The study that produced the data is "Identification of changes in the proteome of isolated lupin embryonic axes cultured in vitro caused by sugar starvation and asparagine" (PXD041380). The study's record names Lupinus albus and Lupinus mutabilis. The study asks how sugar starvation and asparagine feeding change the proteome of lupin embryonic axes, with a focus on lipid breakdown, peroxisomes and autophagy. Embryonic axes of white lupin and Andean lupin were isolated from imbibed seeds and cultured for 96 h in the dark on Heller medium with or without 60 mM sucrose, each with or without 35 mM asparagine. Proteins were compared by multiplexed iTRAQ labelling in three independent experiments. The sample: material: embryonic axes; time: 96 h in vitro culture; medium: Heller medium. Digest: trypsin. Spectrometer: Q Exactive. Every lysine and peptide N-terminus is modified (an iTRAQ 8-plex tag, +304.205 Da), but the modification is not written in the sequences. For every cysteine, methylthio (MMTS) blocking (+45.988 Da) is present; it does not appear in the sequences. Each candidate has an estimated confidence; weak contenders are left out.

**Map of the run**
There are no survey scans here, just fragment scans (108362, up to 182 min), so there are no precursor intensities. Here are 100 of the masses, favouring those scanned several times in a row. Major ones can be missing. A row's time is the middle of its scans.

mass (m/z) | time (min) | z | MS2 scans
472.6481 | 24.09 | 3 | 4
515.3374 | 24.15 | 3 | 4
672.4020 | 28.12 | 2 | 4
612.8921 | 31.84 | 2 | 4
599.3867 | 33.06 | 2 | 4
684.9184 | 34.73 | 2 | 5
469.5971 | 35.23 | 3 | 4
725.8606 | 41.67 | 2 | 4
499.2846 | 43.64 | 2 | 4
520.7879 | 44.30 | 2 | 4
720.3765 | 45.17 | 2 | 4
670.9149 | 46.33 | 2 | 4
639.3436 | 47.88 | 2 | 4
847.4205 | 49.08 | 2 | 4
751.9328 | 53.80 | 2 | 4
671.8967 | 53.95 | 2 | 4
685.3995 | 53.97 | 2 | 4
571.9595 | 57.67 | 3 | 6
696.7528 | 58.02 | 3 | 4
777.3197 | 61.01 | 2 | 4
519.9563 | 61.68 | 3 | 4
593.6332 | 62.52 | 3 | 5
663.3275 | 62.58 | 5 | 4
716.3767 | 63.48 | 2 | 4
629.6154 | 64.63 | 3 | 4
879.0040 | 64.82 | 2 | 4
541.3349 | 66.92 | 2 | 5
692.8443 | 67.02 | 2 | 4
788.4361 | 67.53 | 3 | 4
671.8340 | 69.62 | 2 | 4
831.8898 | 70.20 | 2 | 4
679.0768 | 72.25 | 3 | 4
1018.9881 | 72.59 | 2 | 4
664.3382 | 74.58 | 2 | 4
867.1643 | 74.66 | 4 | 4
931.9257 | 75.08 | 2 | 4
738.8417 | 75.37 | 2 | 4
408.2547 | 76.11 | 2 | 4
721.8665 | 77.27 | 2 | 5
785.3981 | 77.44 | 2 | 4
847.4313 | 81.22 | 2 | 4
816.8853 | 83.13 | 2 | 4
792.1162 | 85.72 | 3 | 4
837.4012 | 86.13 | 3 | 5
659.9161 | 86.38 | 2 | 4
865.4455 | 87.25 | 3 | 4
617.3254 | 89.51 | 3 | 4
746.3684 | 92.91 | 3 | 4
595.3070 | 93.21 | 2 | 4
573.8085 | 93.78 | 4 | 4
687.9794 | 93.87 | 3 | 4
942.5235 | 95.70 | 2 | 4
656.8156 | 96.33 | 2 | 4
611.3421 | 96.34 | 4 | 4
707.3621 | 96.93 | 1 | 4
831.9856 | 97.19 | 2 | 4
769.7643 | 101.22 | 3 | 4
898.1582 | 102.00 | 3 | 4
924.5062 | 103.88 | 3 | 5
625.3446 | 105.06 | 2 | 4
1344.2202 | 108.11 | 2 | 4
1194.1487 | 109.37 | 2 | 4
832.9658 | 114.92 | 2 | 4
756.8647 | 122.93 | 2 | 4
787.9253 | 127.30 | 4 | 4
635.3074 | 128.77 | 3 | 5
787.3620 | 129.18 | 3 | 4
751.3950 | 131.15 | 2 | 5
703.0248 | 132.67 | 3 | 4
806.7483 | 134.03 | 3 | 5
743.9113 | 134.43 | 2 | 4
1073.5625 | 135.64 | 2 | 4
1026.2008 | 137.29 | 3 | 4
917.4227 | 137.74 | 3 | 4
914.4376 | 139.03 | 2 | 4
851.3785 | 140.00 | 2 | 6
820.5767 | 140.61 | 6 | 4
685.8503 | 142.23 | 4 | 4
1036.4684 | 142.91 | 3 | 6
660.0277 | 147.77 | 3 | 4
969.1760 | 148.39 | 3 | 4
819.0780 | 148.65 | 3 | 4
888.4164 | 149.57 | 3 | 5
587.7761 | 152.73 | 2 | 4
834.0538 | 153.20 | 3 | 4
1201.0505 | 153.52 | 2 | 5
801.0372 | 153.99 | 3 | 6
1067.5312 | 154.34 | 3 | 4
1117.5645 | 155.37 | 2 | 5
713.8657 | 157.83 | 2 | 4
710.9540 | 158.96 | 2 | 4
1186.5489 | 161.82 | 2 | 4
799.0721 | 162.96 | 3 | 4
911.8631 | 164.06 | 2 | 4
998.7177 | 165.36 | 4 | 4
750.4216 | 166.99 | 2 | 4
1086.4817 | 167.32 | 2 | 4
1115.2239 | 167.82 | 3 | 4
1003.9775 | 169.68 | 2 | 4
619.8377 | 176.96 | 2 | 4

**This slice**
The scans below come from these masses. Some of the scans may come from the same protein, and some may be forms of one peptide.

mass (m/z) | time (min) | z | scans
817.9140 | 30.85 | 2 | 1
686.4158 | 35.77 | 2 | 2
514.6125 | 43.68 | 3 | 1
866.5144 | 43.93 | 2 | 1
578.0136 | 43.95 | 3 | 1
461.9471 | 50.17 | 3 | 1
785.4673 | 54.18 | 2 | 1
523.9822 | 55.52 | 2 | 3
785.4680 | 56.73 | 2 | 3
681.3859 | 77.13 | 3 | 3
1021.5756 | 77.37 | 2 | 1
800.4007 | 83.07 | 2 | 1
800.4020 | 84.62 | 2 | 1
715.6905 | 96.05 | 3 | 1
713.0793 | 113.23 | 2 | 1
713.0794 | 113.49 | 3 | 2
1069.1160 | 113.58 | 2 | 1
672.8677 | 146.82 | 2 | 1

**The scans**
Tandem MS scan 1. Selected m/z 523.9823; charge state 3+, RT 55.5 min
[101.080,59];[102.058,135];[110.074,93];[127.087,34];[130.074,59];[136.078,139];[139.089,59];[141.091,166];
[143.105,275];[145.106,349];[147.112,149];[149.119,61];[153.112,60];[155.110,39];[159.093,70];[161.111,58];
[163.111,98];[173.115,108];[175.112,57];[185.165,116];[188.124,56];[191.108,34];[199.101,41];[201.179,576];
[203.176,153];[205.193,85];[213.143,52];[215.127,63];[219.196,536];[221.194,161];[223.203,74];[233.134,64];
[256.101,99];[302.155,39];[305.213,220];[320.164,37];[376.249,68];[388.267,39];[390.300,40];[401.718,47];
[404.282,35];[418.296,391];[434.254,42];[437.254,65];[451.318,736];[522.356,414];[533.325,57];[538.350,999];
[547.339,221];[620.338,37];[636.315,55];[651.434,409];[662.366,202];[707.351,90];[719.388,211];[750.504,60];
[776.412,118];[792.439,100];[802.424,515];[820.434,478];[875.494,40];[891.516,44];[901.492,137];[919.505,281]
Leading candidate: LEDGTVISK (very strong)
Peaks accounted for:
[101.080,59] (none);[102.058,135] (none);[110.074,93] (none);[127.087,34] (none);[130.074,59] (none);[136.078,139] (none);[139.089,59] (none);[141.091,166] (none);
[143.105,275] (none);[145.106,349] (none);[147.112,149] (none);[149.119,61] (none);[153.112,60] (none);[155.110,39] (none);[159.093,70] (none);[161.111,58] (none);
[163.111,98] (none);[173.115,108] (none);[175.112,57] (none);[185.165,116] (none);[188.124,56] (none);[191.108,34] (none);[199.101,41] (none);[201.179,576] (none);
[203.176,153] (none);[205.193,85] (none);[213.143,52] (none);[215.127,63] (none);[219.196,536] (none);[221.194,161] (none);[223.203,74] (none);[233.134,64] (none);
[256.101,99] (none);[302.155,39] (none);[305.213,220] (intact tag);[320.164,37] (none);[376.249,68] (none);[388.267,39] (none);[390.300,40] (a1);[401.718,47] (none);
[404.282,35] (none);[418.296,391] (b1);[434.254,42] (none);[437.254,65] (none);[451.318,736] (y1);[522.356,414] (none);[533.325,57] (none);[538.350,999] (y2);
[547.339,221] (b2);[620.338,37] (none);[636.315,55] (none);[651.434,409] (y3);[662.366,202] (b3);[707.351,90] (none);[719.388,211] (b4);[750.504,60] (y4);
[776.412,118] (none);[792.439,100] (a5);[802.424,515] (b5-H2O);[820.434,478] (b5);[875.494,40] (none);[891.516,44] (none);[901.492,137] (b6-H2O);[919.505,281] (b6)

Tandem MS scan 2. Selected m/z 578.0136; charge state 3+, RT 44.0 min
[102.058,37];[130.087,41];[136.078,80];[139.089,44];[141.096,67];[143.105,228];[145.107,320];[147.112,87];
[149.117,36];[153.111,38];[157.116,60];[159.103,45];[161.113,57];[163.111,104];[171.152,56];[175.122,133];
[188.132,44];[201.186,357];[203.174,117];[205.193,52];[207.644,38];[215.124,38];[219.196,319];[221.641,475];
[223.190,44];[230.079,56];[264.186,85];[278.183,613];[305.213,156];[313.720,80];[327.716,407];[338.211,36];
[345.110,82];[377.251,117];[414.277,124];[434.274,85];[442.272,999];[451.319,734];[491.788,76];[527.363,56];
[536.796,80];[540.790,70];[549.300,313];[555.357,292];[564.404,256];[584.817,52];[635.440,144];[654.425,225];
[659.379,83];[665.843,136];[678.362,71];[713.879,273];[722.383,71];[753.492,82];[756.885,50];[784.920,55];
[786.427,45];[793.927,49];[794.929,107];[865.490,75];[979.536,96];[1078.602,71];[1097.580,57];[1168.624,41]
Leading candidate: HIVVNDDALK (very strong)
Peaks accounted for:
[102.058,37] (none);[130.087,41] (none);[136.078,80] (none);[139.089,44] (none);[141.096,67] (none);[143.105,228] (none);[145.107,320] (none);[147.112,87] (none);
[149.117,36] (none);[153.111,38] (none);[157.116,60] (none);[159.103,45] (none);[161.113,57] (none);[163.111,104] (none);[171.152,56] (none);[175.122,133] (none);
[188.132,44] (none);[201.186,357] (none);[203.174,117] (none);[205.193,52] (none);[207.644,38] (none);[215.124,38] (none);[219.196,319] (none);[221.641,475] (b1^2);
[223.190,44] (none);[230.079,56] (int ND);[264.186,85] (none);[278.183,613] (b2^2);[305.213,156] (intact tag);[313.720,80] (none);[327.716,407] (b3^2);[338.211,36] (none);
[345.110,82] (none);[377.251,117] (b4^2);[414.277,124] (a1);[434.274,85] (b5^2);[442.272,999] (b1);[451.319,734] (y1);[491.788,76] (b6^2);[527.363,56] (a2);
[536.796,80] (none);[540.790,70] (b7-NH3^2);[549.300,313] (b7^2);[555.357,292] (b2);[564.404,256] (y2);[584.817,52] (b8^2);[635.440,144] (y3);[654.425,225] (b3);
[659.379,83] (none);[665.843,136] (none);[678.362,71] (none);[713.879,273] (none);[722.383,71] (none);[753.492,82] (b4);[756.885,50] (none);[784.920,55] (none);
[786.427,45] (none);[793.927,49] (none);[794.929,107] (none);[865.490,75] (y5);[979.536,96] (y6);[1078.602,71] (y7);[1097.580,57] (b7);[1168.624,41] (b8)

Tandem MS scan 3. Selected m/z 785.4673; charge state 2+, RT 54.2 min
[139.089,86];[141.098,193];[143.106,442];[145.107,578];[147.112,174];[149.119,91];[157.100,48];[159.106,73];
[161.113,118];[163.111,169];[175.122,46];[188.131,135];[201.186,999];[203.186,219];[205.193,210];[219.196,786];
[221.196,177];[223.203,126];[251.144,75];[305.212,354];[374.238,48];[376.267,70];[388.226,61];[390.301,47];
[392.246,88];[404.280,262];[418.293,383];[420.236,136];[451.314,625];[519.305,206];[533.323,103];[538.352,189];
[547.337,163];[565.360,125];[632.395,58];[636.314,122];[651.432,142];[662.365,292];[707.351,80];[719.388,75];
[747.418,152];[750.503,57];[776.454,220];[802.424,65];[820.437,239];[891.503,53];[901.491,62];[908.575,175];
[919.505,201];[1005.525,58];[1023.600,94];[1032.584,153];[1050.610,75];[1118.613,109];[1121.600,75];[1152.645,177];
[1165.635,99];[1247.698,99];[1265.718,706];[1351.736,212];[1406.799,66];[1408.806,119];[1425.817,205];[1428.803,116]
Same neutral mass as scan 1, in a different charge state. Recurring here: that scan's b3, b4, b5, b6, y1, y2, y3 and y4.
Leading candidate: LEDGTVISK (very strong)
Peaks accounted for:
[139.089,86] (none);[141.098,193] (none);[143.106,442] (none);[145.107,578] (none);[147.112,174] (none);[149.119,91] (none);[157.100,48] (none);[159.106,73] (none);
[161.113,118] (none);[163.111,169] (none);[175.122,46] (none);[188.131,135] (none);[201.186,999] (none);[203.186,219] (none);[205.193,210] (none);[219.196,786] (none);
[221.196,177] (none);[223.203,126] (none);[251.144,75] (none);[305.212,354] (intact tag);[374.238,48] (none);[376.267,70] (none);[388.226,61] (none);[390.301,47] (a1);
[392.246,88] (none);[404.280,262] (none);[418.293,383] (b1);[420.236,136] (none);[451.314,625] (y1);[519.305,206] (none);[533.323,103] (none);[538.352,189] (y2);
[547.337,163] (b2);[565.360,125] (none);[632.395,58] (none);[636.314,122] (none);[651.432,142] (y3);[662.365,292] (b3);[707.351,80] (none);[719.388,75] (b4);
[747.418,152] (none);[750.503,57] (y4);[776.454,220] (parent-H2O^2);[802.424,65] (b5-H2O);[820.437,239] (b5);[891.503,53] (a6);[901.491,62] (b6-H2O);[908.575,175] (y6);
[919.505,201] (b6);[1005.525,58] (none);[1023.600,94] (y7);[1032.584,153] (b7);[1050.610,75] (none);[1118.613,109] (none);[1121.600,75] (none);[1152.645,177] (y8);
[1165.635,99] (none);[1247.698,99] (none);[1265.718,706] (none);[1351.736,212] (none);[1406.799,66] (none);[1408.806,119] (none);[1425.817,205] (none);[1428.803,116] (none)

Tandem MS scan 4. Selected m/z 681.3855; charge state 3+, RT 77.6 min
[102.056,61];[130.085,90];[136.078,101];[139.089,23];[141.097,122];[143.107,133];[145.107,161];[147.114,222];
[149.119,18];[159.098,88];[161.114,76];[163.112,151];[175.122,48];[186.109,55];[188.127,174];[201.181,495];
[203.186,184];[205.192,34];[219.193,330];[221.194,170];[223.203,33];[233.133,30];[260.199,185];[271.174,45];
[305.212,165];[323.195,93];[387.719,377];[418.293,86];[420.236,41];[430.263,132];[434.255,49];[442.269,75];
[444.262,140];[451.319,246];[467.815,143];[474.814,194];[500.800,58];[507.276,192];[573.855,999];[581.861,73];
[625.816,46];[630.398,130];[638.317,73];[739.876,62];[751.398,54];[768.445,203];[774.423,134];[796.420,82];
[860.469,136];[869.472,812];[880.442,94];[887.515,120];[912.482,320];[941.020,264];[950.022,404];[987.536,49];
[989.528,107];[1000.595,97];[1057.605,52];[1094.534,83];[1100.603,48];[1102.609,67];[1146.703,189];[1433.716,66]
Leading candidate: SDMLEVDREVIK (strong)
Peaks accounted for:
[102.056,61] (immonium E);[130.085,90] (none);[136.078,101] (none);[139.089,23] (none);[141.097,122] (none);[143.107,133] (none);[145.107,161] (none);[147.114,222] (none);
[149.119,18] (none);[159.098,88] (none);[161.114,76] (none);[163.112,151] (none);[175.122,48] (none);[186.109,55] (none);[188.127,174] (none);[201.181,495] (none);
[203.186,184] (none);[205.192,34] (none);[219.193,330] (none);[221.194,170] (none);[223.203,33] (none);[233.133,30] (none);[260.199,185] (none);[271.174,45] (none);
[305.212,165] (intact tag);[323.195,93] (none);[387.719,377] (none);[418.293,86] (none);[420.236,41] (none);[430.263,132] (none);[434.255,49] (none);[442.269,75] (none);
[444.262,140] (none);[451.319,246] (y1);[467.815,143] (none);[474.814,194] (y5^2);[500.800,58] (none);[507.276,192] (b2);[573.855,999] (none);[581.861,73] (y7^2);
[625.816,46] (b8^2);[630.398,130] (none);[638.317,73] (b3);[739.876,62] (b10^2);[751.398,54] (b4);[768.445,203] (y10^2);[774.423,134] (none);[796.420,82] (b11^2);
[860.469,136] (none);[869.472,812] (none);[880.442,94] (b5);[887.515,120] (none);[912.482,320] (none);[941.020,264] (none);[950.022,404] (none);[987.536,49] (none);
[989.528,107] (none);[1000.595,97] (none);[1057.605,52] (none);[1094.534,83] (b7);[1100.603,48] (none);[1102.609,67] (none);[1146.703,189] (none);[1433.716,66] (none)

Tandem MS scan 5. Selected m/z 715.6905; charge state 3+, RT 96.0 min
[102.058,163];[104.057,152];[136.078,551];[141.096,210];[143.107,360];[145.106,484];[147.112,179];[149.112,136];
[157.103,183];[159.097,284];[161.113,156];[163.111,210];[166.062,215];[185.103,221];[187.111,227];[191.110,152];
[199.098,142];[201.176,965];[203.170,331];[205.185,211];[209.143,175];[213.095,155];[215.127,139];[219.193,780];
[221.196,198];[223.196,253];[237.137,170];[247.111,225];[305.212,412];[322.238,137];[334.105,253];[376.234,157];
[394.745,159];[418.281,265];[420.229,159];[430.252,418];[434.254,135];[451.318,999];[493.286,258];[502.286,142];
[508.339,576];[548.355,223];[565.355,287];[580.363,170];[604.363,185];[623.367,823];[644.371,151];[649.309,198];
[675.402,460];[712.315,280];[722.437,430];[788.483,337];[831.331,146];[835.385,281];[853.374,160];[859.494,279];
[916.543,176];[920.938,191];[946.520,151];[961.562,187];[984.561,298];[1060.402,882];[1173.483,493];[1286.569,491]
Leading candidate: CFDDNDIIHVN(+0.98)GK (very strong)
Peaks accounted for:
[102.058,163] (none);[104.057,152] (none);[136.078,551] (none);[141.096,210] (none);[143.107,360] (none);[145.106,484] (none);[147.112,179] (none);[149.112,136] (none);
[157.103,183] (none);[159.097,284] (none);[161.113,156] (none);[163.111,210] (none);[166.062,215] (none);[185.103,221] (none);[187.111,227] (none);[191.110,152] (none);
[199.098,142] (none);[201.176,965] (none);[203.170,331] (none);[205.185,211] (none);[209.143,175] (none);[213.095,155] (none);[215.127,139] (none);[219.193,780] (none);
[221.196,198] (none);[223.196,253] (none);[237.137,170] (none);[247.111,225] (none);[305.212,412] (intact tag);[322.238,137] (none);[334.105,253] (none);[376.234,157] (none);
[394.745,159] (none);[418.281,265] (none);[420.229,159] (none);[430.252,418] (y5^2);[434.254,135] (none);[451.318,999] (y1);[493.286,258] (none);[502.286,142] (none);
[508.339,576] (y2);[548.355,223] (none);[565.355,287] (none);[580.363,170] (none);[604.363,185] (none);[623.367,823] (y3);[644.371,151] (none);[649.309,198] (none);
[675.402,460] (none);[712.315,280] (b9^2);[722.437,430] (y4);[788.483,337] (none);[831.331,146] (b4);[835.385,281] (none);[853.374,160] (none);[859.494,279] (y5);
[916.543,176] (none);[920.938,191] (none);[946.520,151] (none);[961.562,187] (none);[984.561,298] (none);[1060.402,882] (b6);[1173.483,493] (b7);[1286.569,491] (b8)

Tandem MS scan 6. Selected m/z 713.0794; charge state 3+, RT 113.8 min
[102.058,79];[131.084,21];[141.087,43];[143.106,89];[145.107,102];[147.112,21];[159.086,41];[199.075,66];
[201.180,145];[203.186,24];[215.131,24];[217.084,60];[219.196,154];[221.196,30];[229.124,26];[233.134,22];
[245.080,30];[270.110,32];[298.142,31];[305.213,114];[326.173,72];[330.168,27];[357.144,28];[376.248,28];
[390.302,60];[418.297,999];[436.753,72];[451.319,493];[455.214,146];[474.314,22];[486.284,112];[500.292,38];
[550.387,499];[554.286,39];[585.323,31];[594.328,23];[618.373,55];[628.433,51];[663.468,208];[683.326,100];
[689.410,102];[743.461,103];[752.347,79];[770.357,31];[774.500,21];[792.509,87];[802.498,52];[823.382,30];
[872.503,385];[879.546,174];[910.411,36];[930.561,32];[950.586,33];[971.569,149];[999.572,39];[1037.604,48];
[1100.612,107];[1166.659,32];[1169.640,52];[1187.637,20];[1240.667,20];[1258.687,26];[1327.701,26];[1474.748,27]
Leading candidate: IPLDEVESASEIVK (very strong)
Peaks accounted for:
[102.058,79] (none);[131.084,21] (none);[141.087,43] (none);[143.106,89] (none);[145.107,102] (none);[147.112,21] (none);[159.086,41] (none);[199.075,66] (none);
[201.180,145] (none);[203.186,24] (none);[215.131,24] (none);[217.084,60] (none);[219.196,154] (none);[221.196,30] (none);[229.124,26] (none);[233.134,22] (none);
[245.080,30] (none);[270.110,32] (none);[298.142,31] (none);[305.213,114] (intact tag);[326.173,72] (int PLD);[330.168,27] (int SEI);[357.144,28] (none);[376.248,28] (none);
[390.302,60] (a1);[418.297,999] (b1);[436.753,72] (none);[451.319,493] (y1);[455.214,146] (int PLDE);[474.314,22] (none);[486.284,112] (none);[500.292,38] (none);
[550.387,499] (y2);[554.286,39] (none);[585.323,31] (none);[594.328,23] (none);[618.373,55] (none);[628.433,51] (b3);[663.468,208] (y3);[683.326,100] (int PLDEVE);
[689.410,102] (none);[743.461,103] (b4);[752.347,79] (none);[770.357,31] (none);[774.500,21] (y4-H2O);[792.509,87] (y4);[802.498,52] (none);[823.382,30] (none);
[872.503,385] (b5);[879.546,174] (y5);[910.411,36] (none);[930.561,32] (none);[950.586,33] (y6);[971.569,149] (b6);[999.572,39] (none);[1037.604,48] (y7);
[1100.612,107] (b7);[1166.659,32] (y8);[1169.640,52] (b8-H2O);[1187.637,20] (b8);[1240.667,20] (b9-H2O);[1258.687,26] (b9);[1327.701,26] (b10-H2O);[1474.748,27] (b11)

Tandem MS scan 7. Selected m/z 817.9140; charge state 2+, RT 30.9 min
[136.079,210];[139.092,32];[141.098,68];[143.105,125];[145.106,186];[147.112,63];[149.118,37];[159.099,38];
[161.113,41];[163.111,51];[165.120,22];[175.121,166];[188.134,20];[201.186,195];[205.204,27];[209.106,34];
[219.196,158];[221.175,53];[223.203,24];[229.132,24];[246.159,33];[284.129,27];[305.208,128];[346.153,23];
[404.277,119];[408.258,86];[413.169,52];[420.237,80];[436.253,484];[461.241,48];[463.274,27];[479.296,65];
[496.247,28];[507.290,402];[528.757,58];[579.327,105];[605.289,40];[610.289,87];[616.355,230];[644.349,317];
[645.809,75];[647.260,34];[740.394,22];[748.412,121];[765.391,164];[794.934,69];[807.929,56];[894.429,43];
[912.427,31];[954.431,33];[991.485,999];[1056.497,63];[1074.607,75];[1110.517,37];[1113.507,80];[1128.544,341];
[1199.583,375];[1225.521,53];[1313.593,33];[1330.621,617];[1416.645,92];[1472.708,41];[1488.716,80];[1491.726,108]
Leading candidate: MAHPEGEYAVAR (very strong)
Peaks accounted for:
[136.079,210] (none);[139.092,32] (none);[141.098,68] (none);[143.105,125] (none);[145.106,186] (none);[147.112,63] (none);[149.118,37] (none);[159.099,38] (none);
[161.113,41] (none);[163.111,51] (none);[165.120,22] (none);[175.121,166] (y1);[188.134,20] (none);[201.186,195] (none);[205.204,27] (none);[209.106,34] (none);
[219.196,158] (none);[221.175,53] (none);[223.203,24] (none);[229.132,24] (y2-NH3);[246.159,33] (y2);[284.129,27] (none);[305.208,128] (none);[346.153,23] (none);
[404.277,119] (none);[408.258,86] (a1);[413.169,52] (int PEGE);[420.237,80] (none);[436.253,484] (b1);[461.241,48] (none);[463.274,27] (none);[479.296,65] (a2);
[496.247,28] (y9^2);[507.290,402] (b2);[528.757,58] (b7^2);[579.327,105] (y5);[605.289,40] (none);[610.289,87] (b8^2);[616.355,230] (a3);[644.349,317] (b3);
[645.809,75] (b9^2);[647.260,34] (none);[740.394,22] (none);[748.412,121] (none);[765.391,164] (y7);[794.934,69] (none);[807.929,56] (none);[894.429,43] (y8);
[912.427,31] (none);[954.431,33] (none);[991.485,999] (y9);[1056.497,63] (b7);[1074.607,75] (none);[1110.517,37] (none);[1113.507,80] (none);[1128.544,341] (y10);
[1199.583,375] (y11);[1225.521,53] (none);[1313.593,33] (none);[1330.621,617] (none);[1416.645,92] (none);[1472.708,41] (none);[1488.716,80] (none);[1491.726,108] (none)

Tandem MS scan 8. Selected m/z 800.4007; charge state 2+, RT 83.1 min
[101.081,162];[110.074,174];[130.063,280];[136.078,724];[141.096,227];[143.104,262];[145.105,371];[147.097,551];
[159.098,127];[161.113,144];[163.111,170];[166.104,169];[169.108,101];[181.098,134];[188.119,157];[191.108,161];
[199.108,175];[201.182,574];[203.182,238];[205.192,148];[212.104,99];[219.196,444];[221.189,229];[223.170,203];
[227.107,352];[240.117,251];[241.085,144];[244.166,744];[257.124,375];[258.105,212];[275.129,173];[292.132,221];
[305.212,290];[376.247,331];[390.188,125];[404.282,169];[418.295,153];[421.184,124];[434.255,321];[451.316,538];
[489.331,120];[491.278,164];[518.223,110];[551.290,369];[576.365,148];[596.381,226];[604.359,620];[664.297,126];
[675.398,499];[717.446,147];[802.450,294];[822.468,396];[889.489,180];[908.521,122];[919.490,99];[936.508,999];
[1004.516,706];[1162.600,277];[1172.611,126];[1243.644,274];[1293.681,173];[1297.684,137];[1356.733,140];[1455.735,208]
Leading candidate: EGLAFNPEYQQ (very strong)
Peaks accounted for:
[101.081,162] (none);[110.074,174] (none);[130.063,280] (none);[136.078,724] (immonium Y);[141.096,227] (none);[143.104,262] (none);[145.105,371] (none);[147.097,551] (none);
[159.098,127] (none);[161.113,144] (none);[163.111,170] (none);[166.104,169] (none);[169.108,101] (none);[181.098,134] (none);[188.119,157] (none);[191.108,161] (none);
[199.108,175] (none);[201.182,574] (none);[203.182,238] (none);[205.192,148] (none);[212.104,99] (none);[219.196,444] (none);[221.189,229] (none);[223.170,203] (none);
[227.107,352] (none);[240.117,251] (none);[241.085,144] (none);[244.166,744] (none);[257.124,375] (y2-H2O);[258.105,212] (y2-NH3);[275.129,173] (none);[292.132,221] (none);
[305.212,290] (intact tag);[376.247,331] (none);[390.188,125] (none);[404.282,169] (none);[418.295,153] (none);[421.184,124] (none);[434.255,321] (b1);[451.316,538] (none);
[489.331,120] (none);[491.278,164] (b2);[518.223,110] (int PEYQ);[551.290,369] (none);[576.365,148] (a3);[596.381,226] (none);[604.359,620] (b3);[664.297,126] (y5);
[675.398,499] (b4);[717.446,147] (none);[802.450,294] (none);[822.468,396] (b5);[889.489,180] (none);[908.521,122] (a6);[919.490,99] (b6-NH3);[936.508,999] (b6);
[1004.516,706] (none);[1162.600,277] (b8);[1172.611,126] (none);[1243.644,274] (none);[1293.681,173] (none);[1297.684,137] (none);[1356.733,140] (none);[1455.735,208] (none)

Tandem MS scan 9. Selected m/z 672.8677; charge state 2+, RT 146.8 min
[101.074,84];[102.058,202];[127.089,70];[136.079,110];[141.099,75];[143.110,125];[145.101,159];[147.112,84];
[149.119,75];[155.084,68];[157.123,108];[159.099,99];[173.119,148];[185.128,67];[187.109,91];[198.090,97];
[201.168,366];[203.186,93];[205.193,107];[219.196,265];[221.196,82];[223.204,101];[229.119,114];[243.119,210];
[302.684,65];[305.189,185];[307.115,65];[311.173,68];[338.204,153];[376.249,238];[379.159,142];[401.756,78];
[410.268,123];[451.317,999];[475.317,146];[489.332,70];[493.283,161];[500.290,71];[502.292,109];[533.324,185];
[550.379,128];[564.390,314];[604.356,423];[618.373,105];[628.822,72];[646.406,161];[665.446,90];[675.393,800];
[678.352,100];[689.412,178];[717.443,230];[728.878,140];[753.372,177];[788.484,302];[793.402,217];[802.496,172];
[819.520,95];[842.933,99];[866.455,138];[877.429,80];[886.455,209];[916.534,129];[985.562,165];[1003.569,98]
Leading candidate: no confident match

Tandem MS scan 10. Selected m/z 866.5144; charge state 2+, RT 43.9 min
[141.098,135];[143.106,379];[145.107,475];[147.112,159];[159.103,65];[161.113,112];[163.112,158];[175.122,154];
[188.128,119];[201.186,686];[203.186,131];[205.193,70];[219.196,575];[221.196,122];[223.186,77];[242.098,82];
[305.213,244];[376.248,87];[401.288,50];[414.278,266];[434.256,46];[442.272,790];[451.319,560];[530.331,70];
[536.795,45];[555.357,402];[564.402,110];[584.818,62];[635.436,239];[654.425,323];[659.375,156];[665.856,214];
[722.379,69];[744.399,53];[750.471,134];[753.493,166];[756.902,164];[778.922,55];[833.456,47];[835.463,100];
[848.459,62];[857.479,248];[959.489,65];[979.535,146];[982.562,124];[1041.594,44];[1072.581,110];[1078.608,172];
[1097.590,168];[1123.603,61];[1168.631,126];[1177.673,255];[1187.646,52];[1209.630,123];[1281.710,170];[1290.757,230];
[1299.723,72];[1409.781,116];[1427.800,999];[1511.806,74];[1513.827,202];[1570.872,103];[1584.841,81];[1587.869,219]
The same neutral mass as scan 2, at another charge and at about the same time. The peaks in common include that scan's b7, b8, b8^2, y1, y2, y3, y6 and y7.
Leading candidate: HIVVNDDALK (very strong)
Peaks accounted for:
[141.098,135] (none);[143.106,379] (none);[145.107,475] (none);[147.112,159] (none);[159.103,65] (none);[161.113,112] (none);[163.112,158] (none);[175.122,154] (none);
[188.128,119] (none);[201.186,686] (none);[203.186,131] (none);[205.193,70] (none);[219.196,575] (none);[221.196,122] (none);[223.186,77] (none);[242.098,82] (none);
[305.213,244] (intact tag);[376.248,87] (none);[401.288,50] (none);[414.278,266] (a1);[434.256,46] (none);[442.272,790] (b1);[451.319,560] (y1);[530.331,70] (none);
[536.795,45] (none);[555.357,402] (b2);[564.402,110] (y2);[584.818,62] (b8^2);[635.436,239] (y3);[654.425,323] (b3);[659.375,156] (none);[665.856,214] (none);
[722.379,69] (none);[744.399,53] (none);[750.471,134] (y4);[753.493,166] (b4);[756.902,164] (none);[778.922,55] (none);[833.456,47] (none);[835.463,100] (none);
[848.459,62] (y5-NH3);[857.479,248] (none);[959.489,65] (none);[979.535,146] (y6);[982.562,124] (b6);[1041.594,44] (none);[1072.581,110] (none);[1078.608,172] (y7);
[1097.590,168] (b7);[1123.603,61] (none);[1168.631,126] (b8);[1177.673,255] (y8);[1187.646,52] (none);[1209.630,123] (none);[1281.710,170] (b9);[1290.757,230] (y9);
[1299.723,72] (none);[1409.781,116] (none);[1427.800,999] (none);[1511.806,74] (none);[1513.827,202] (none);[1570.872,103] (none);[1584.841,81] (none);[1587.869,219] (none)

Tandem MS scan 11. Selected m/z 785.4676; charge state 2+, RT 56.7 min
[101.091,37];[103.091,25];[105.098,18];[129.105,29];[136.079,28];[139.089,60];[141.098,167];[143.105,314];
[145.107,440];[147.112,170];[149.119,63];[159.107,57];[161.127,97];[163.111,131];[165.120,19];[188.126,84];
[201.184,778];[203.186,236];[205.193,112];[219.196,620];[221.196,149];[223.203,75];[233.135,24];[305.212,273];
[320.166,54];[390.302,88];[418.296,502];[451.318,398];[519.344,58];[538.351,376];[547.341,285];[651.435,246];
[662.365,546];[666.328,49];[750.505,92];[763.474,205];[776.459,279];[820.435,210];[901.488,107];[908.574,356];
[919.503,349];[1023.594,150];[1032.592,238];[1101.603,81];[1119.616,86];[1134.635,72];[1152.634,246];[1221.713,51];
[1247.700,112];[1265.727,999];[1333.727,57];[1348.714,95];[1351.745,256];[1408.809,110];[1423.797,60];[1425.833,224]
The same precursor as scan 3, but 3 min later. The peaks in common include scan 3's b7, y1, y2, y3, y4, y6, y7 and y8.
Leading candidate: LEDGTVISK (very strong)
Peaks accounted for:
[101.091,37] (none);[103.091,25] (none);[105.098,18] (none);[129.105,29] (none);[136.079,28] (none);[139.089,60] (none);[141.098,167] (none);[143.105,314] (none);
[145.107,440] (none);[147.112,170] (none);[149.119,63] (none);[159.107,57] (none);[161.127,97] (none);[163.111,131] (none);[165.120,19] (none);[188.126,84] (none);
[201.184,778] (none);[203.186,236] (none);[205.193,112] (none);[219.196,620] (none);[221.196,149] (none);[223.203,75] (none);[233.135,24] (none);[305.212,273] (intact tag);
[320.166,54] (none);[390.302,88] (a1);[418.296,502] (b1);[451.318,398] (y1);[519.344,58] (a2);[538.351,376] (y2);[547.341,285] (b2);[651.435,246] (y3);
[662.365,546] (b3);[666.328,49] (none);[750.505,92] (y4);[763.474,205] (none);[776.459,279] (parent-H2O^2);[820.435,210] (b5);[901.488,107] (b6-H2O);[908.574,356] (y6);
[919.503,349] (b6);[1023.594,150] (y7);[1032.592,238] (b7);[1101.603,81] (b8-H2O);[1119.616,86] (b8);[1134.635,72] (y8-H2O);[1152.634,246] (y8);[1221.713,51] (none);
[1247.700,112] (none);[1265.727,999] (none);[1333.727,57] (none);[1348.714,95] (none);[1351.745,256] (none);[1408.809,110] (none);[1423.797,60] (none);[1425.833,224] (none)

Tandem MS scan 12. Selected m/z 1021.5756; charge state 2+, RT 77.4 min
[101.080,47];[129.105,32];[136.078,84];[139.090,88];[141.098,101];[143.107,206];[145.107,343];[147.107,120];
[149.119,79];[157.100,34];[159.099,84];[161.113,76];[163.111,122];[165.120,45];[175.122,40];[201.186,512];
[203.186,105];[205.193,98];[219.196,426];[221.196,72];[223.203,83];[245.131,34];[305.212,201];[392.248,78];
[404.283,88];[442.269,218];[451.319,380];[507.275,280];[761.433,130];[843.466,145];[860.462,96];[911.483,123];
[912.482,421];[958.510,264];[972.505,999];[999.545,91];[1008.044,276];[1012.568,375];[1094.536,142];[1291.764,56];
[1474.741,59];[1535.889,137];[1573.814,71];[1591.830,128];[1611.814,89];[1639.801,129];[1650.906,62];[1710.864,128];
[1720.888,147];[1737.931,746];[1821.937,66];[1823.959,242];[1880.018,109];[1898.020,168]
The same neutral mass as scan 4, in a different charge state and at about the same time. Recurring here: that scan's b2, b7 and y1.
Leading candidate: SDMLEVDREVIK (strong)
Peaks accounted for:
[101.080,47] (none);[129.105,32] (none);[136.078,84] (none);[139.090,88] (none);[141.098,101] (none);[143.107,206] (none);[145.107,343] (none);[147.107,120] (none);
[149.119,79] (none);[157.100,34] (none);[159.099,84] (none);[161.113,76] (none);[163.111,122] (none);[165.120,45] (none);[175.122,40] (none);[201.186,512] (none);
[203.186,105] (none);[205.193,98] (none);[219.196,426] (none);[221.196,72] (none);[223.203,83] (none);[245.131,34] (none);[305.212,201] (intact tag);[392.248,78] (b1);
[404.283,88] (none);[442.269,218] (none);[451.319,380] (y1);[507.275,280] (b2);[761.433,130] (none);[843.466,145] (none);[860.462,96] (none);[911.483,123] (none);
[912.482,421] (none);[958.510,264] (none);[972.505,999] (none);[999.545,91] (none);[1008.044,276] (none);[1012.568,375] (parent-H2O^2);[1094.536,142] (b7);[1291.764,56] (y8);
[1474.741,59] (none);[1535.889,137] (y10);[1573.814,71] (b11-H2O);[1591.830,128] (b11);[1611.814,89] (none);[1639.801,129] (none);[1650.906,62] (y11);[1710.864,128] (none);
[1720.888,147] (none);[1737.931,746] (none);[1821.937,66] (none);[1823.959,242] (none);[1880.018,109] (none);[1898.020,168] (none)

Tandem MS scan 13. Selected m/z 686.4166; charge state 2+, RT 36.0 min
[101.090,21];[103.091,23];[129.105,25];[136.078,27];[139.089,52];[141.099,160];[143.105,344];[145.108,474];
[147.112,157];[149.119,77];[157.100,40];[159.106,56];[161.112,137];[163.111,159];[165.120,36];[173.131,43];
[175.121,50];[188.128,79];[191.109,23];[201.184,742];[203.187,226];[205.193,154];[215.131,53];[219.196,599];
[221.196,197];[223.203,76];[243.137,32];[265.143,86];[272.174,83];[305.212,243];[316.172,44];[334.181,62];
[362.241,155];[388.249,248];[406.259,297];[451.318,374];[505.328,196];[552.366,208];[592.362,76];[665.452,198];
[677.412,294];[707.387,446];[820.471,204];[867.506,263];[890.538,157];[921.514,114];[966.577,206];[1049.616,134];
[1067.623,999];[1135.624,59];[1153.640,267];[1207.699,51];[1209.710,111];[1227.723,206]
Leading candidate: TVSDITK (moderate); alternatively TVSDLTK (very weak)
Peaks accounted for (top candidate):
[101.090,21] (none);[103.091,23] (none);[129.105,25] (none);[136.078,27] (none);[139.089,52] (none);[141.099,160] (none);[143.105,344] (none);[145.108,474] (none);
[147.112,157] (none);[149.119,77] (none);[157.100,40] (none);[159.106,56] (none);[161.112,137] (none);[163.111,159] (none);[165.120,36] (none);[173.131,43] (none);
[175.121,50] (none);[188.128,79] (none);[191.109,23] (none);[201.184,742] (none);[203.187,226] (none);[205.193,154] (none);[215.131,53] (none);[219.196,599] (none);
[221.196,197] (none);[223.203,76] (none);[243.137,32] (none);[265.143,86] (none);[272.174,83] (none);[305.212,243] (intact tag);[316.172,44] (none);[334.181,62] (none);
[362.241,155] (none);[388.249,248] (none);[406.259,297] (b1);[451.318,374] (y1);[505.328,196] (b2);[552.366,208] (y2);[592.362,76] (b3);[665.452,198] (y3);
[677.412,294] (parent-H2O^2);[707.387,446] (b4);[820.471,204] (b5);[867.506,263] (y5);[890.538,157] (none);[921.514,114] (b6);[966.577,206] (y6);[1049.616,134] (none);
[1067.623,999] (none);[1135.624,59] (none);[1153.640,267] (none);[1207.699,51] (none);[1209.710,111] (none);[1227.723,206] (none)

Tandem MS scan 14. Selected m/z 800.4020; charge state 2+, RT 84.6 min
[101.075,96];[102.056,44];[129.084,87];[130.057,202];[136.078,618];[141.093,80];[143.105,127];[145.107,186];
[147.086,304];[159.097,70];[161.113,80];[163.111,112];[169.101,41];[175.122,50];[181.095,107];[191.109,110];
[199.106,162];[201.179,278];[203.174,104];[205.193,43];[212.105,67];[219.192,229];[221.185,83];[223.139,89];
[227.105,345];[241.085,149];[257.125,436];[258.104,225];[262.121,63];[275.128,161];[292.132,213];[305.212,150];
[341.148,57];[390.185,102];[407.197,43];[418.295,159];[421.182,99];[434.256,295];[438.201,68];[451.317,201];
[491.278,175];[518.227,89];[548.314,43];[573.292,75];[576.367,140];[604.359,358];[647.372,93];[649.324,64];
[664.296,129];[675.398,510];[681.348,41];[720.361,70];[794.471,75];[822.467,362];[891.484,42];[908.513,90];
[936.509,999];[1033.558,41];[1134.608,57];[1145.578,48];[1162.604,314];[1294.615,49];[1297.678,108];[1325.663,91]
The same precursor as scan 8, but 2 min later. Recurring here: scan 8's b1, b2, b3, b4, b5, b6, b8 and y5.
Leading candidate: EGLAFNPEYQQ (very strong)
Peaks accounted for:
[101.075,96] (none);[102.056,44] (immonium E);[129.084,87] (none);[130.057,202] (none);[136.078,618] (immonium Y);[141.093,80] (none);[143.105,127] (none);[145.107,186] (none);
[147.086,304] (none);[159.097,70] (none);[161.113,80] (none);[163.111,112] (none);[169.101,41] (none);[175.122,50] (none);[181.095,107] (none);[191.109,110] (none);
[199.106,162] (none);[201.179,278] (none);[203.174,104] (none);[205.193,43] (none);[212.105,67] (int NP);[219.192,229] (none);[221.185,83] (none);[223.139,89] (none);
[227.105,345] (none);[241.085,149] (none);[257.125,436] (y2-H2O);[258.104,225] (y2-NH3);[262.121,63] (none);[275.128,161] (none);[292.132,213] (int YQ);[305.212,150] (intact tag);
[341.148,57] (int NPE);[390.185,102] (none);[407.197,43] (none);[418.295,159] (none);[421.182,99] (none);[434.256,295] (b1);[438.201,68] (y3);[451.317,201] (none);
[491.278,175] (b2);[518.227,89] (int PEYQ);[548.314,43] (none);[573.292,75] (none);[576.367,140] (a3);[604.359,358] (b3);[647.372,93] (none);[649.324,64] (none);
[664.296,129] (y5);[675.398,510] (b4);[681.348,41] (none);[720.361,70] (none);[794.471,75] (a5);[822.467,362] (b5);[891.484,42] (none);[908.513,90] (a6);
[936.509,999] (b6);[1033.558,41] (b7);[1134.608,57] (a8);[1145.578,48] (b8-NH3);[1162.604,314] (b8);[1294.615,49] (none);[1297.678,108] (a9);[1325.663,91] (b9)

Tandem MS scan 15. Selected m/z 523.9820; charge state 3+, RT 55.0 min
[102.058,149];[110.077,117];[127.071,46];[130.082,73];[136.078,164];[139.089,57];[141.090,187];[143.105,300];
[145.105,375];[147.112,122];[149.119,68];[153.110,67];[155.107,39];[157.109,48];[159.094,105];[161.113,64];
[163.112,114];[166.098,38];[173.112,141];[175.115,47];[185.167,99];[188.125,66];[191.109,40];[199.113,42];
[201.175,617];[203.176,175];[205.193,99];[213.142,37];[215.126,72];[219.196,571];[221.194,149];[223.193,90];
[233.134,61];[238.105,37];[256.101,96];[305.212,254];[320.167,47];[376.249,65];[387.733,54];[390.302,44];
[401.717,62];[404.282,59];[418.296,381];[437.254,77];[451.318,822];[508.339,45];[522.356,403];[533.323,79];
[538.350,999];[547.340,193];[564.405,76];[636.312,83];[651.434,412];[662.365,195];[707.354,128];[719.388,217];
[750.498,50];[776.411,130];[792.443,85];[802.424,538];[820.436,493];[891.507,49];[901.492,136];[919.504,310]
Same precursor as scan 1. Shared peaks include scan 1's b3, b4, b5, b6, y1, y2, y3 and y4.
Leading candidate: LEDGTVISK (very strong)
Peaks accounted for:
[102.058,149] (none);[110.077,117] (none);[127.071,46] (none);[130.082,73] (none);[136.078,164] (none);[139.089,57] (none);[141.090,187] (none);[143.105,300] (none);
[145.105,375] (none);[147.112,122] (none);[149.119,68] (none);[153.110,67] (none);[155.107,39] (none);[157.109,48] (none);[159.094,105] (none);[161.113,64] (none);
[163.112,114] (none);[166.098,38] (none);[173.112,141] (none);[175.115,47] (none);[185.167,99] (none);[188.125,66] (none);[191.109,40] (none);[199.113,42] (none);
[201.175,617] (none);[203.176,175] (none);[205.193,99] (none);[213.142,37] (none);[215.126,72] (none);[219.196,571] (none);[221.194,149] (none);[223.193,90] (none);
[233.134,61] (none);[238.105,37] (none);[256.101,96] (none);[305.212,254] (intact tag);[320.167,47] (none);[376.249,65] (none);[387.733,54] (none);[390.302,44] (a1);
[401.717,62] (none);[404.282,59] (none);[418.296,381] (b1);[437.254,77] (none);[451.318,822] (y1);[508.339,45] (none);[522.356,403] (none);[533.323,79] (none);
[538.350,999] (y2);[547.340,193] (b2);[564.405,76] (none);[636.312,83] (none);[651.434,412] (y3);[662.365,195] (b3);[707.354,128] (none);[719.388,217] (b4);
[750.498,50] (y4);[776.411,130] (none);[792.443,85] (a5);[802.424,538] (b5-H2O);[820.436,493] (b5);[891.507,49] (a6);[901.492,136] (b6-H2O);[919.504,310] (b6)

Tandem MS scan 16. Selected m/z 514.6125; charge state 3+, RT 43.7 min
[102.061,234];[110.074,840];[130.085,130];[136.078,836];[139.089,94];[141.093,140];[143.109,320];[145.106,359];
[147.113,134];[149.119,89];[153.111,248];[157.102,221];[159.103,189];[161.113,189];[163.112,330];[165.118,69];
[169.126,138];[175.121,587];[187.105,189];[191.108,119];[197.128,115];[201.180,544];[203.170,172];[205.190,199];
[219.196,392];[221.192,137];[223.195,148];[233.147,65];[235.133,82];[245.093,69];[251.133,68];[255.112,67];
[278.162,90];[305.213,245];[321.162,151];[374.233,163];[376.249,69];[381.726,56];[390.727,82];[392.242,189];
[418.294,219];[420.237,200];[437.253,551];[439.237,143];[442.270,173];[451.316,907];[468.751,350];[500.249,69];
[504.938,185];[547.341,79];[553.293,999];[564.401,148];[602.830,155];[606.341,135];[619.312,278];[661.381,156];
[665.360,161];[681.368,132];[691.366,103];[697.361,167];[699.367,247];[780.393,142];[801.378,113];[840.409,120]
Leading candidate: SVDRDLDVYR (very strong)
Peaks accounted for:
[102.061,234] (none);[110.074,840] (none);[130.085,130] (none);[136.078,836] (immonium Y);[139.089,94] (none);[141.093,140] (none);[143.109,320] (none);[145.106,359] (none);
[147.113,134] (none);[149.119,89] (none);[153.111,248] (none);[157.102,221] (none);[159.103,189] (none);[161.113,189] (none);[163.112,330] (none);[165.118,69] (none);
[169.126,138] (none);[175.121,587] (y1);[187.105,189] (none);[191.108,119] (none);[197.128,115] (none);[201.180,544] (none);[203.170,172] (none);[205.190,199] (none);
[219.196,392] (none);[221.192,137] (none);[223.195,148] (none);[233.147,65] (none);[235.133,82] (none);[245.093,69] (none);[251.133,68] (none);[255.112,67] (none);
[278.162,90] (none);[305.213,245] (intact tag);[321.162,151] (y2-NH3);[374.233,163] (none);[376.249,69] (none);[381.726,56] (b4^2);[390.727,82] (none);[392.242,189] (b1);
[418.294,219] (none);[420.237,200] (none);[437.253,551] (y3);[439.237,143] (b5^2);[442.270,173] (none);[451.316,907] (none);[468.751,350] (y7^2);[500.249,69] (int DRDL);
[504.938,185] (none);[547.341,79] (none);[553.293,999] (b7^2);[564.401,148] (none);[602.830,155] (b8^2);[606.341,135] (b3);[619.312,278] (none);[661.381,156] (none);
[665.360,161] (y5);[681.368,132] (none);[691.366,103] (none);[697.361,167] (none);[699.367,247] (none);[780.393,142] (y6);[801.378,113] (none);[840.409,120] (none)

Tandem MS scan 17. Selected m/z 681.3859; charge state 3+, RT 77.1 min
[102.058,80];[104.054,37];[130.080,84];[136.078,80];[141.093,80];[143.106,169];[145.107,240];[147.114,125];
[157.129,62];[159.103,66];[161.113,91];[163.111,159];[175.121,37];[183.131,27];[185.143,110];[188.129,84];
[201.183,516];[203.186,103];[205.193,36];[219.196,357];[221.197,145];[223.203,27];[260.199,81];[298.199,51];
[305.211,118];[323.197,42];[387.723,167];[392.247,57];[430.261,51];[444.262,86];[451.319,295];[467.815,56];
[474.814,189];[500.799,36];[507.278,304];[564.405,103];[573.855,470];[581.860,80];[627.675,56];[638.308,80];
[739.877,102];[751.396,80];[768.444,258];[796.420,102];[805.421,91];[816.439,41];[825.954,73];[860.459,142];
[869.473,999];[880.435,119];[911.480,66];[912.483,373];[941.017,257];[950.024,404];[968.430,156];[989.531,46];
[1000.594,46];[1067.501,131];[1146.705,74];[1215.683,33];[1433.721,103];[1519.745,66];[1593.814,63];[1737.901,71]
Same neutral mass as scan 12, at another charge and at about the same time. The peaks in common include that scan's b1, b2 and y1.
Leading candidate: SDMLEVDREVIK (very strong)
Peaks accounted for:
[102.058,80] (none);[104.054,37] (immonium M);[130.080,84] (none);[136.078,80] (none);[141.093,80] (none);[143.106,169] (none);[145.107,240] (none);[147.114,125] (none);
[157.129,62] (none);[159.103,66] (none);[161.113,91] (none);[163.111,159] (none);[175.121,37] (none);[183.131,27] (none);[185.143,110] (none);[188.129,84] (none);
[201.183,516] (none);[203.186,103] (none);[205.193,36] (none);[219.196,357] (none);[221.197,145] (none);[223.203,27] (none);[260.199,81] (none);[298.199,51] (none);
[305.211,118] (intact tag);[323.197,42] (none);[387.723,167] (none);[392.247,57] (b1);[430.261,51] (none);[444.262,86] (none);[451.319,295] (y1);[467.815,56] (none);
[474.814,189] (y5^2);[500.799,36] (none);[507.278,304] (b2);[564.405,103] (y2);[573.855,470] (none);[581.860,80] (y7^2);[627.675,56] (none);[638.308,80] (b3);
[739.877,102] (b10^2);[751.396,80] (b4);[768.444,258] (y10^2);[796.420,102] (b11^2);[805.421,91] (none);[816.439,41] (none);[825.954,73] (y11^2);[860.459,142] (none);
[869.473,999] (none);[880.435,119] (b5);[911.480,66] (none);[912.483,373] (none);[941.017,257] (none);[950.024,404] (none);[968.430,156] (none);[989.531,46] (none);
[1000.594,46] (none);[1067.501,131] (none);[1146.705,74] (none);[1215.683,33] (none);[1433.721,103] (none);[1519.745,66] (none);[1593.814,63] (none);[1737.901,71] (none)

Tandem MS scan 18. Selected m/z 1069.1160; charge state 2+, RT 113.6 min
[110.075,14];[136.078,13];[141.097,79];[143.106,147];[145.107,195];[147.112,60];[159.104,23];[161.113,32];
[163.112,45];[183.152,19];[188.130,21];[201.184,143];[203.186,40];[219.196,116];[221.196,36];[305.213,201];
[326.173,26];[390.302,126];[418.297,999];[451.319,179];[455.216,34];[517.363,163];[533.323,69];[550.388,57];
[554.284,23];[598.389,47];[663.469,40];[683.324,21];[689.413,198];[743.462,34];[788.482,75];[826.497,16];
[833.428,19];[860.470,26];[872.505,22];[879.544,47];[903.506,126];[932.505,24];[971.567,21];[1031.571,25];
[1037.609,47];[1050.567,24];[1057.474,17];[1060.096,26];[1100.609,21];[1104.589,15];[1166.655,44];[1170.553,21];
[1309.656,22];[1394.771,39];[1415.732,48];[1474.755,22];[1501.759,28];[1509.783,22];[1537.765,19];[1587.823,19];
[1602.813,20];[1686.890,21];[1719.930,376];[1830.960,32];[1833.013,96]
Same neutral mass as scan 6, at another charge and at about the same time. Recurring here: that scan's b7, b11, y1, y2, y3, y5, y7 and y8.
Leading candidate: IPLDEVESASEIVK (very strong)
Peaks accounted for:
[110.075,14] (none);[136.078,13] (none);[141.097,79] (none);[143.106,147] (none);[145.107,195] (none);[147.112,60] (none);[159.104,23] (none);[161.113,32] (none);
[163.112,45] (none);[183.152,19] (none);[188.130,21] (none);[201.184,143] (none);[203.186,40] (none);[219.196,116] (none);[221.196,36] (none);[305.213,201] (intact tag);
[326.173,26] (int PLD);[390.302,126] (a1);[418.297,999] (b1);[451.319,179] (y1);[455.216,34] (int PLDE);[517.363,163] (none);[533.323,69] (none);[550.388,57] (y2);
[554.284,23] (int PLDEV);[598.389,47] (none);[663.469,40] (y3);[683.324,21] (int PLDEVE);[689.413,198] (none);[743.462,34] (b4);[788.482,75] (none);[826.497,16] (none);
[833.428,19] (none);[860.470,26] (y13^2);[872.505,22] (b5);[879.544,47] (y5);[903.506,126] (none);[932.505,24] (none);[971.567,21] (b6);[1031.571,25] (none);
[1037.609,47] (y7);[1050.567,24] (none);[1057.474,17] (none);[1060.096,26] (parent-H2O^2);[1100.609,21] (b7);[1104.589,15] (none);[1166.655,44] (y8);[1170.553,21] (none);
[1309.656,22] (none);[1394.771,39] (y10);[1415.732,48] (none);[1474.755,22] (b11);[1501.759,28] (none);[1509.783,22] (y11);[1537.765,19] (none);[1587.823,19] (b12);
[1602.813,20] (none);[1686.890,21] (b13);[1719.930,376] (y13);[1830.960,32] (none);[1833.013,96] (none)

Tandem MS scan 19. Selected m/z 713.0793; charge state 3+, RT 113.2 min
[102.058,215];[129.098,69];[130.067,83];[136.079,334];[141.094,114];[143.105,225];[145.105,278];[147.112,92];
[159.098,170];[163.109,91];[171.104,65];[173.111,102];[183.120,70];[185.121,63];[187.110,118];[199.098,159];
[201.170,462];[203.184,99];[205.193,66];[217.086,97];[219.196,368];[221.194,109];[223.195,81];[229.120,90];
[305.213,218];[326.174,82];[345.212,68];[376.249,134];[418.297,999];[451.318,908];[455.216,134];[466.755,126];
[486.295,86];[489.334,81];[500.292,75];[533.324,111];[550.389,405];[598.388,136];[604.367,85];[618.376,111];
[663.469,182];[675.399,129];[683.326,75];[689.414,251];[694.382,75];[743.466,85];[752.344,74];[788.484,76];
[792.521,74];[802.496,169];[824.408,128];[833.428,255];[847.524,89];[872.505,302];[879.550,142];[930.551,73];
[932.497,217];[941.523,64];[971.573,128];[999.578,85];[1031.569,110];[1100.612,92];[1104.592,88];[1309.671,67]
The same precursor as scan 6. The peaks in common include that scan's b5, b6, b7, y1, y2, y3, y4 and y5.
Leading candidate: IPLDEVESASEIVK (very strong)
Peaks accounted for:
[102.058,215] (none);[129.098,69] (none);[130.067,83] (none);[136.079,334] (none);[141.094,114] (none);[143.105,225] (none);[145.105,278] (none);[147.112,92] (none);
[159.098,170] (none);[163.109,91] (none);[171.104,65] (none);[173.111,102] (none);[183.120,70] (none);[185.121,63] (none);[187.110,118] (none);[199.098,159] (none);
[201.170,462] (none);[203.184,99] (none);[205.193,66] (none);[217.086,97] (none);[219.196,368] (none);[221.194,109] (none);[223.195,81] (none);[229.120,90] (none);
[305.213,218] (intact tag);[326.174,82] (int PLD);[345.212,68] (none);[376.249,134] (none);[418.297,999] (b1);[451.318,908] (y1);[455.216,134] (int PLDE);[466.755,126] (none);
[486.295,86] (none);[489.334,81] (none);[500.292,75] (none);[533.324,111] (none);[550.389,405] (y2);[598.388,136] (none);[604.367,85] (none);[618.376,111] (none);
[663.469,182] (y3);[675.399,129] (none);[683.326,75] (int PLDEVE);[689.414,251] (none);[694.382,75] (none);[743.466,85] (b4);[752.344,74] (none);[788.484,76] (none);
[792.521,74] (y4);[802.496,169] (none);[824.408,128] (none);[833.428,255] (none);[847.524,89] (none);[872.505,302] (b5);[879.550,142] (y5);[930.551,73] (none);
[932.497,217] (none);[941.523,64] (none);[971.573,128] (b6);[999.578,85] (none);[1031.569,110] (none);[1100.612,92] (b7);[1104.592,88] (none);[1309.671,67] (none)

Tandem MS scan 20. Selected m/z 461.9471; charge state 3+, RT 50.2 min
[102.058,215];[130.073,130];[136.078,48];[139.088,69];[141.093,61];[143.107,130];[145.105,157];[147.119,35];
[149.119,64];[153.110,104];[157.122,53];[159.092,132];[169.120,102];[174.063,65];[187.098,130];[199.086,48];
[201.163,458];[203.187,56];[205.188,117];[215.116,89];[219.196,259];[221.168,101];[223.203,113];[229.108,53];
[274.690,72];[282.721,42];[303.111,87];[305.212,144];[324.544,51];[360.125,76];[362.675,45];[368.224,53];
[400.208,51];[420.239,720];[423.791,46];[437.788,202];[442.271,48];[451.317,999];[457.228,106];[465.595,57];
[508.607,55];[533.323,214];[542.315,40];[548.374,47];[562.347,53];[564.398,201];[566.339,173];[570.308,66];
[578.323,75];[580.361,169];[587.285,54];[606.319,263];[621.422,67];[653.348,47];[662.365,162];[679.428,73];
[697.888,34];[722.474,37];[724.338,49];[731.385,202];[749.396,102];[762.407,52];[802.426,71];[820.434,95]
Leading candidate: DIESALK (very strong)
Peaks accounted for:
[102.058,215] (none);[130.073,130] (none);[136.078,48] (none);[139.088,69] (none);[141.093,61] (none);[143.107,130] (none);[145.105,157] (none);[147.119,35] (none);
[149.119,64] (none);[153.110,104] (none);[157.122,53] (none);[159.092,132] (none);[169.120,102] (none);[174.063,65] (none);[187.098,130] (none);[199.086,48] (none);
[201.163,458] (none);[203.187,56] (none);[205.188,117] (none);[215.116,89] (none);[219.196,259] (none);[221.168,101] (none);[223.203,113] (none);[229.108,53] (none);
[274.690,72] (none);[282.721,42] (none);[303.111,87] (none);[305.212,144] (intact tag);[324.544,51] (none);[360.125,76] (none);[362.675,45] (none);[368.224,53] (none);
[400.208,51] (none);[420.239,720] (b1);[423.791,46] (none);[437.788,202] (none);[442.271,48] (none);[451.317,999] (y1);[457.228,106] (none);[465.595,57] (none);
[508.607,55] (none);[533.323,214] (b2);[542.315,40] (none);[548.374,47] (none);[562.347,53] (none);[564.398,201] (y2);[566.339,173] (none);[570.308,66] (none);
[578.323,75] (none);[580.361,169] (none);[587.285,54] (none);[606.319,263] (none);[621.422,67] (none);[653.348,47] (none);[662.365,162] (b3);[679.428,73] (none);
[697.888,34] (none);[722.474,37] (y4);[724.338,49] (none);[731.385,202] (b4-H2O);[749.396,102] (b4);[762.407,52] (none);[802.426,71] (b5-H2O);[820.434,95] (b5)

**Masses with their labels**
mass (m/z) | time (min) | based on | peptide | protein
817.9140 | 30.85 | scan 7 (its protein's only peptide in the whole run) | MAHPEGEYAVAR | (S)-2-hydroxy-acid oxidase (A0A6A4PNQ4) (rests on one peptide)
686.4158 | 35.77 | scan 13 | TVSDITK (I or L uncertain) | peptidylprolyl isomerase (A0AAV1WAY6)
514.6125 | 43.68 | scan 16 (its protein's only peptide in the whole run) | SVDRDLDVYR | Uncharacterized protein (A0A6A4R5I2) (rests on one peptide)
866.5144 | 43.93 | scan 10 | HIVVNDDALK | glutamate synthase (NADH) (A0A6A4PRT8)
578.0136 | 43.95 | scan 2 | HIVVNDDALK | glutamate synthase (NADH) (A0A6A4PRT8)
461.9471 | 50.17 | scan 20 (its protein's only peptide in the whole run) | DIESALK | Ribonucleoside-diphosphate reductase (A0AAV1XF93) (rests on one peptide)
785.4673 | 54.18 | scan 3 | LEDGTVISK | peptidylprolyl isomerase (A0AAV1WAY6)
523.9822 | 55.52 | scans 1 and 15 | LEDGTVISK | peptidylprolyl isomerase (A0AAV1WAY6)
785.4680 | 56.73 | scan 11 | LEDGTVISK | peptidylprolyl isomerase (A0AAV1WAY6)
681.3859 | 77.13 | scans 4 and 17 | SDMLEVDREVIK | glutamate synthase (NADH) (A0A6A4PRT8)
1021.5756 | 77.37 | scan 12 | SDMLEVDREVIK | glutamate synthase (NADH) (A0A6A4PRT8)
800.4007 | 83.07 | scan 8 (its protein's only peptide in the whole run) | EGLAFNPEYQQ | Mitogen-activated protein kinase (A0A6A4PZX3) (rests on one peptide)
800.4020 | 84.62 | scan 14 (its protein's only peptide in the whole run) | EGLAFNPEYQQ | Mitogen-activated protein kinase (A0A6A4PZX3) (rests on one peptide)
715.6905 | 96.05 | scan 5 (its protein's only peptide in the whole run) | CFDDNDIIHVN(+0.98)GK | Obg-like ATPase 1 (A0A6A5PSK3) (rests on one peptide)
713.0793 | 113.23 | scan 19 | IPLDEVESASEIVK | glutamate synthase (NADH) (A0A6A4PRT8)
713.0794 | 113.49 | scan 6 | IPLDEVESASEIVK | glutamate synthase (NADH) (A0A6A4PRT8)
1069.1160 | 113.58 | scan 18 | IPLDEVESASEIVK | glutamate synthase (NADH) (A0A6A4PRT8)
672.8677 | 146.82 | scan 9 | unlabelled | -

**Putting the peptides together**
- Scans 1, 3, 11, 13 and 15: 2 peptides of peptidylprolyl isomerase (LLUT_LOCUS7397, A0AAV1WAY6, Lupinus luteus). These scans cover residues 188-196 and 267-273 of its 574 residues.
- Scans 2, 4, 6, 10, 12, 17, 18 and 19: 3 peptides of glutamate synthase (NADH) (Lalb_Chr11g0066781, A0A6A4PRT8, Lupinus albus). These scans cover residues 505-514, 980-993 and 1309-1320 of its 2198 residues.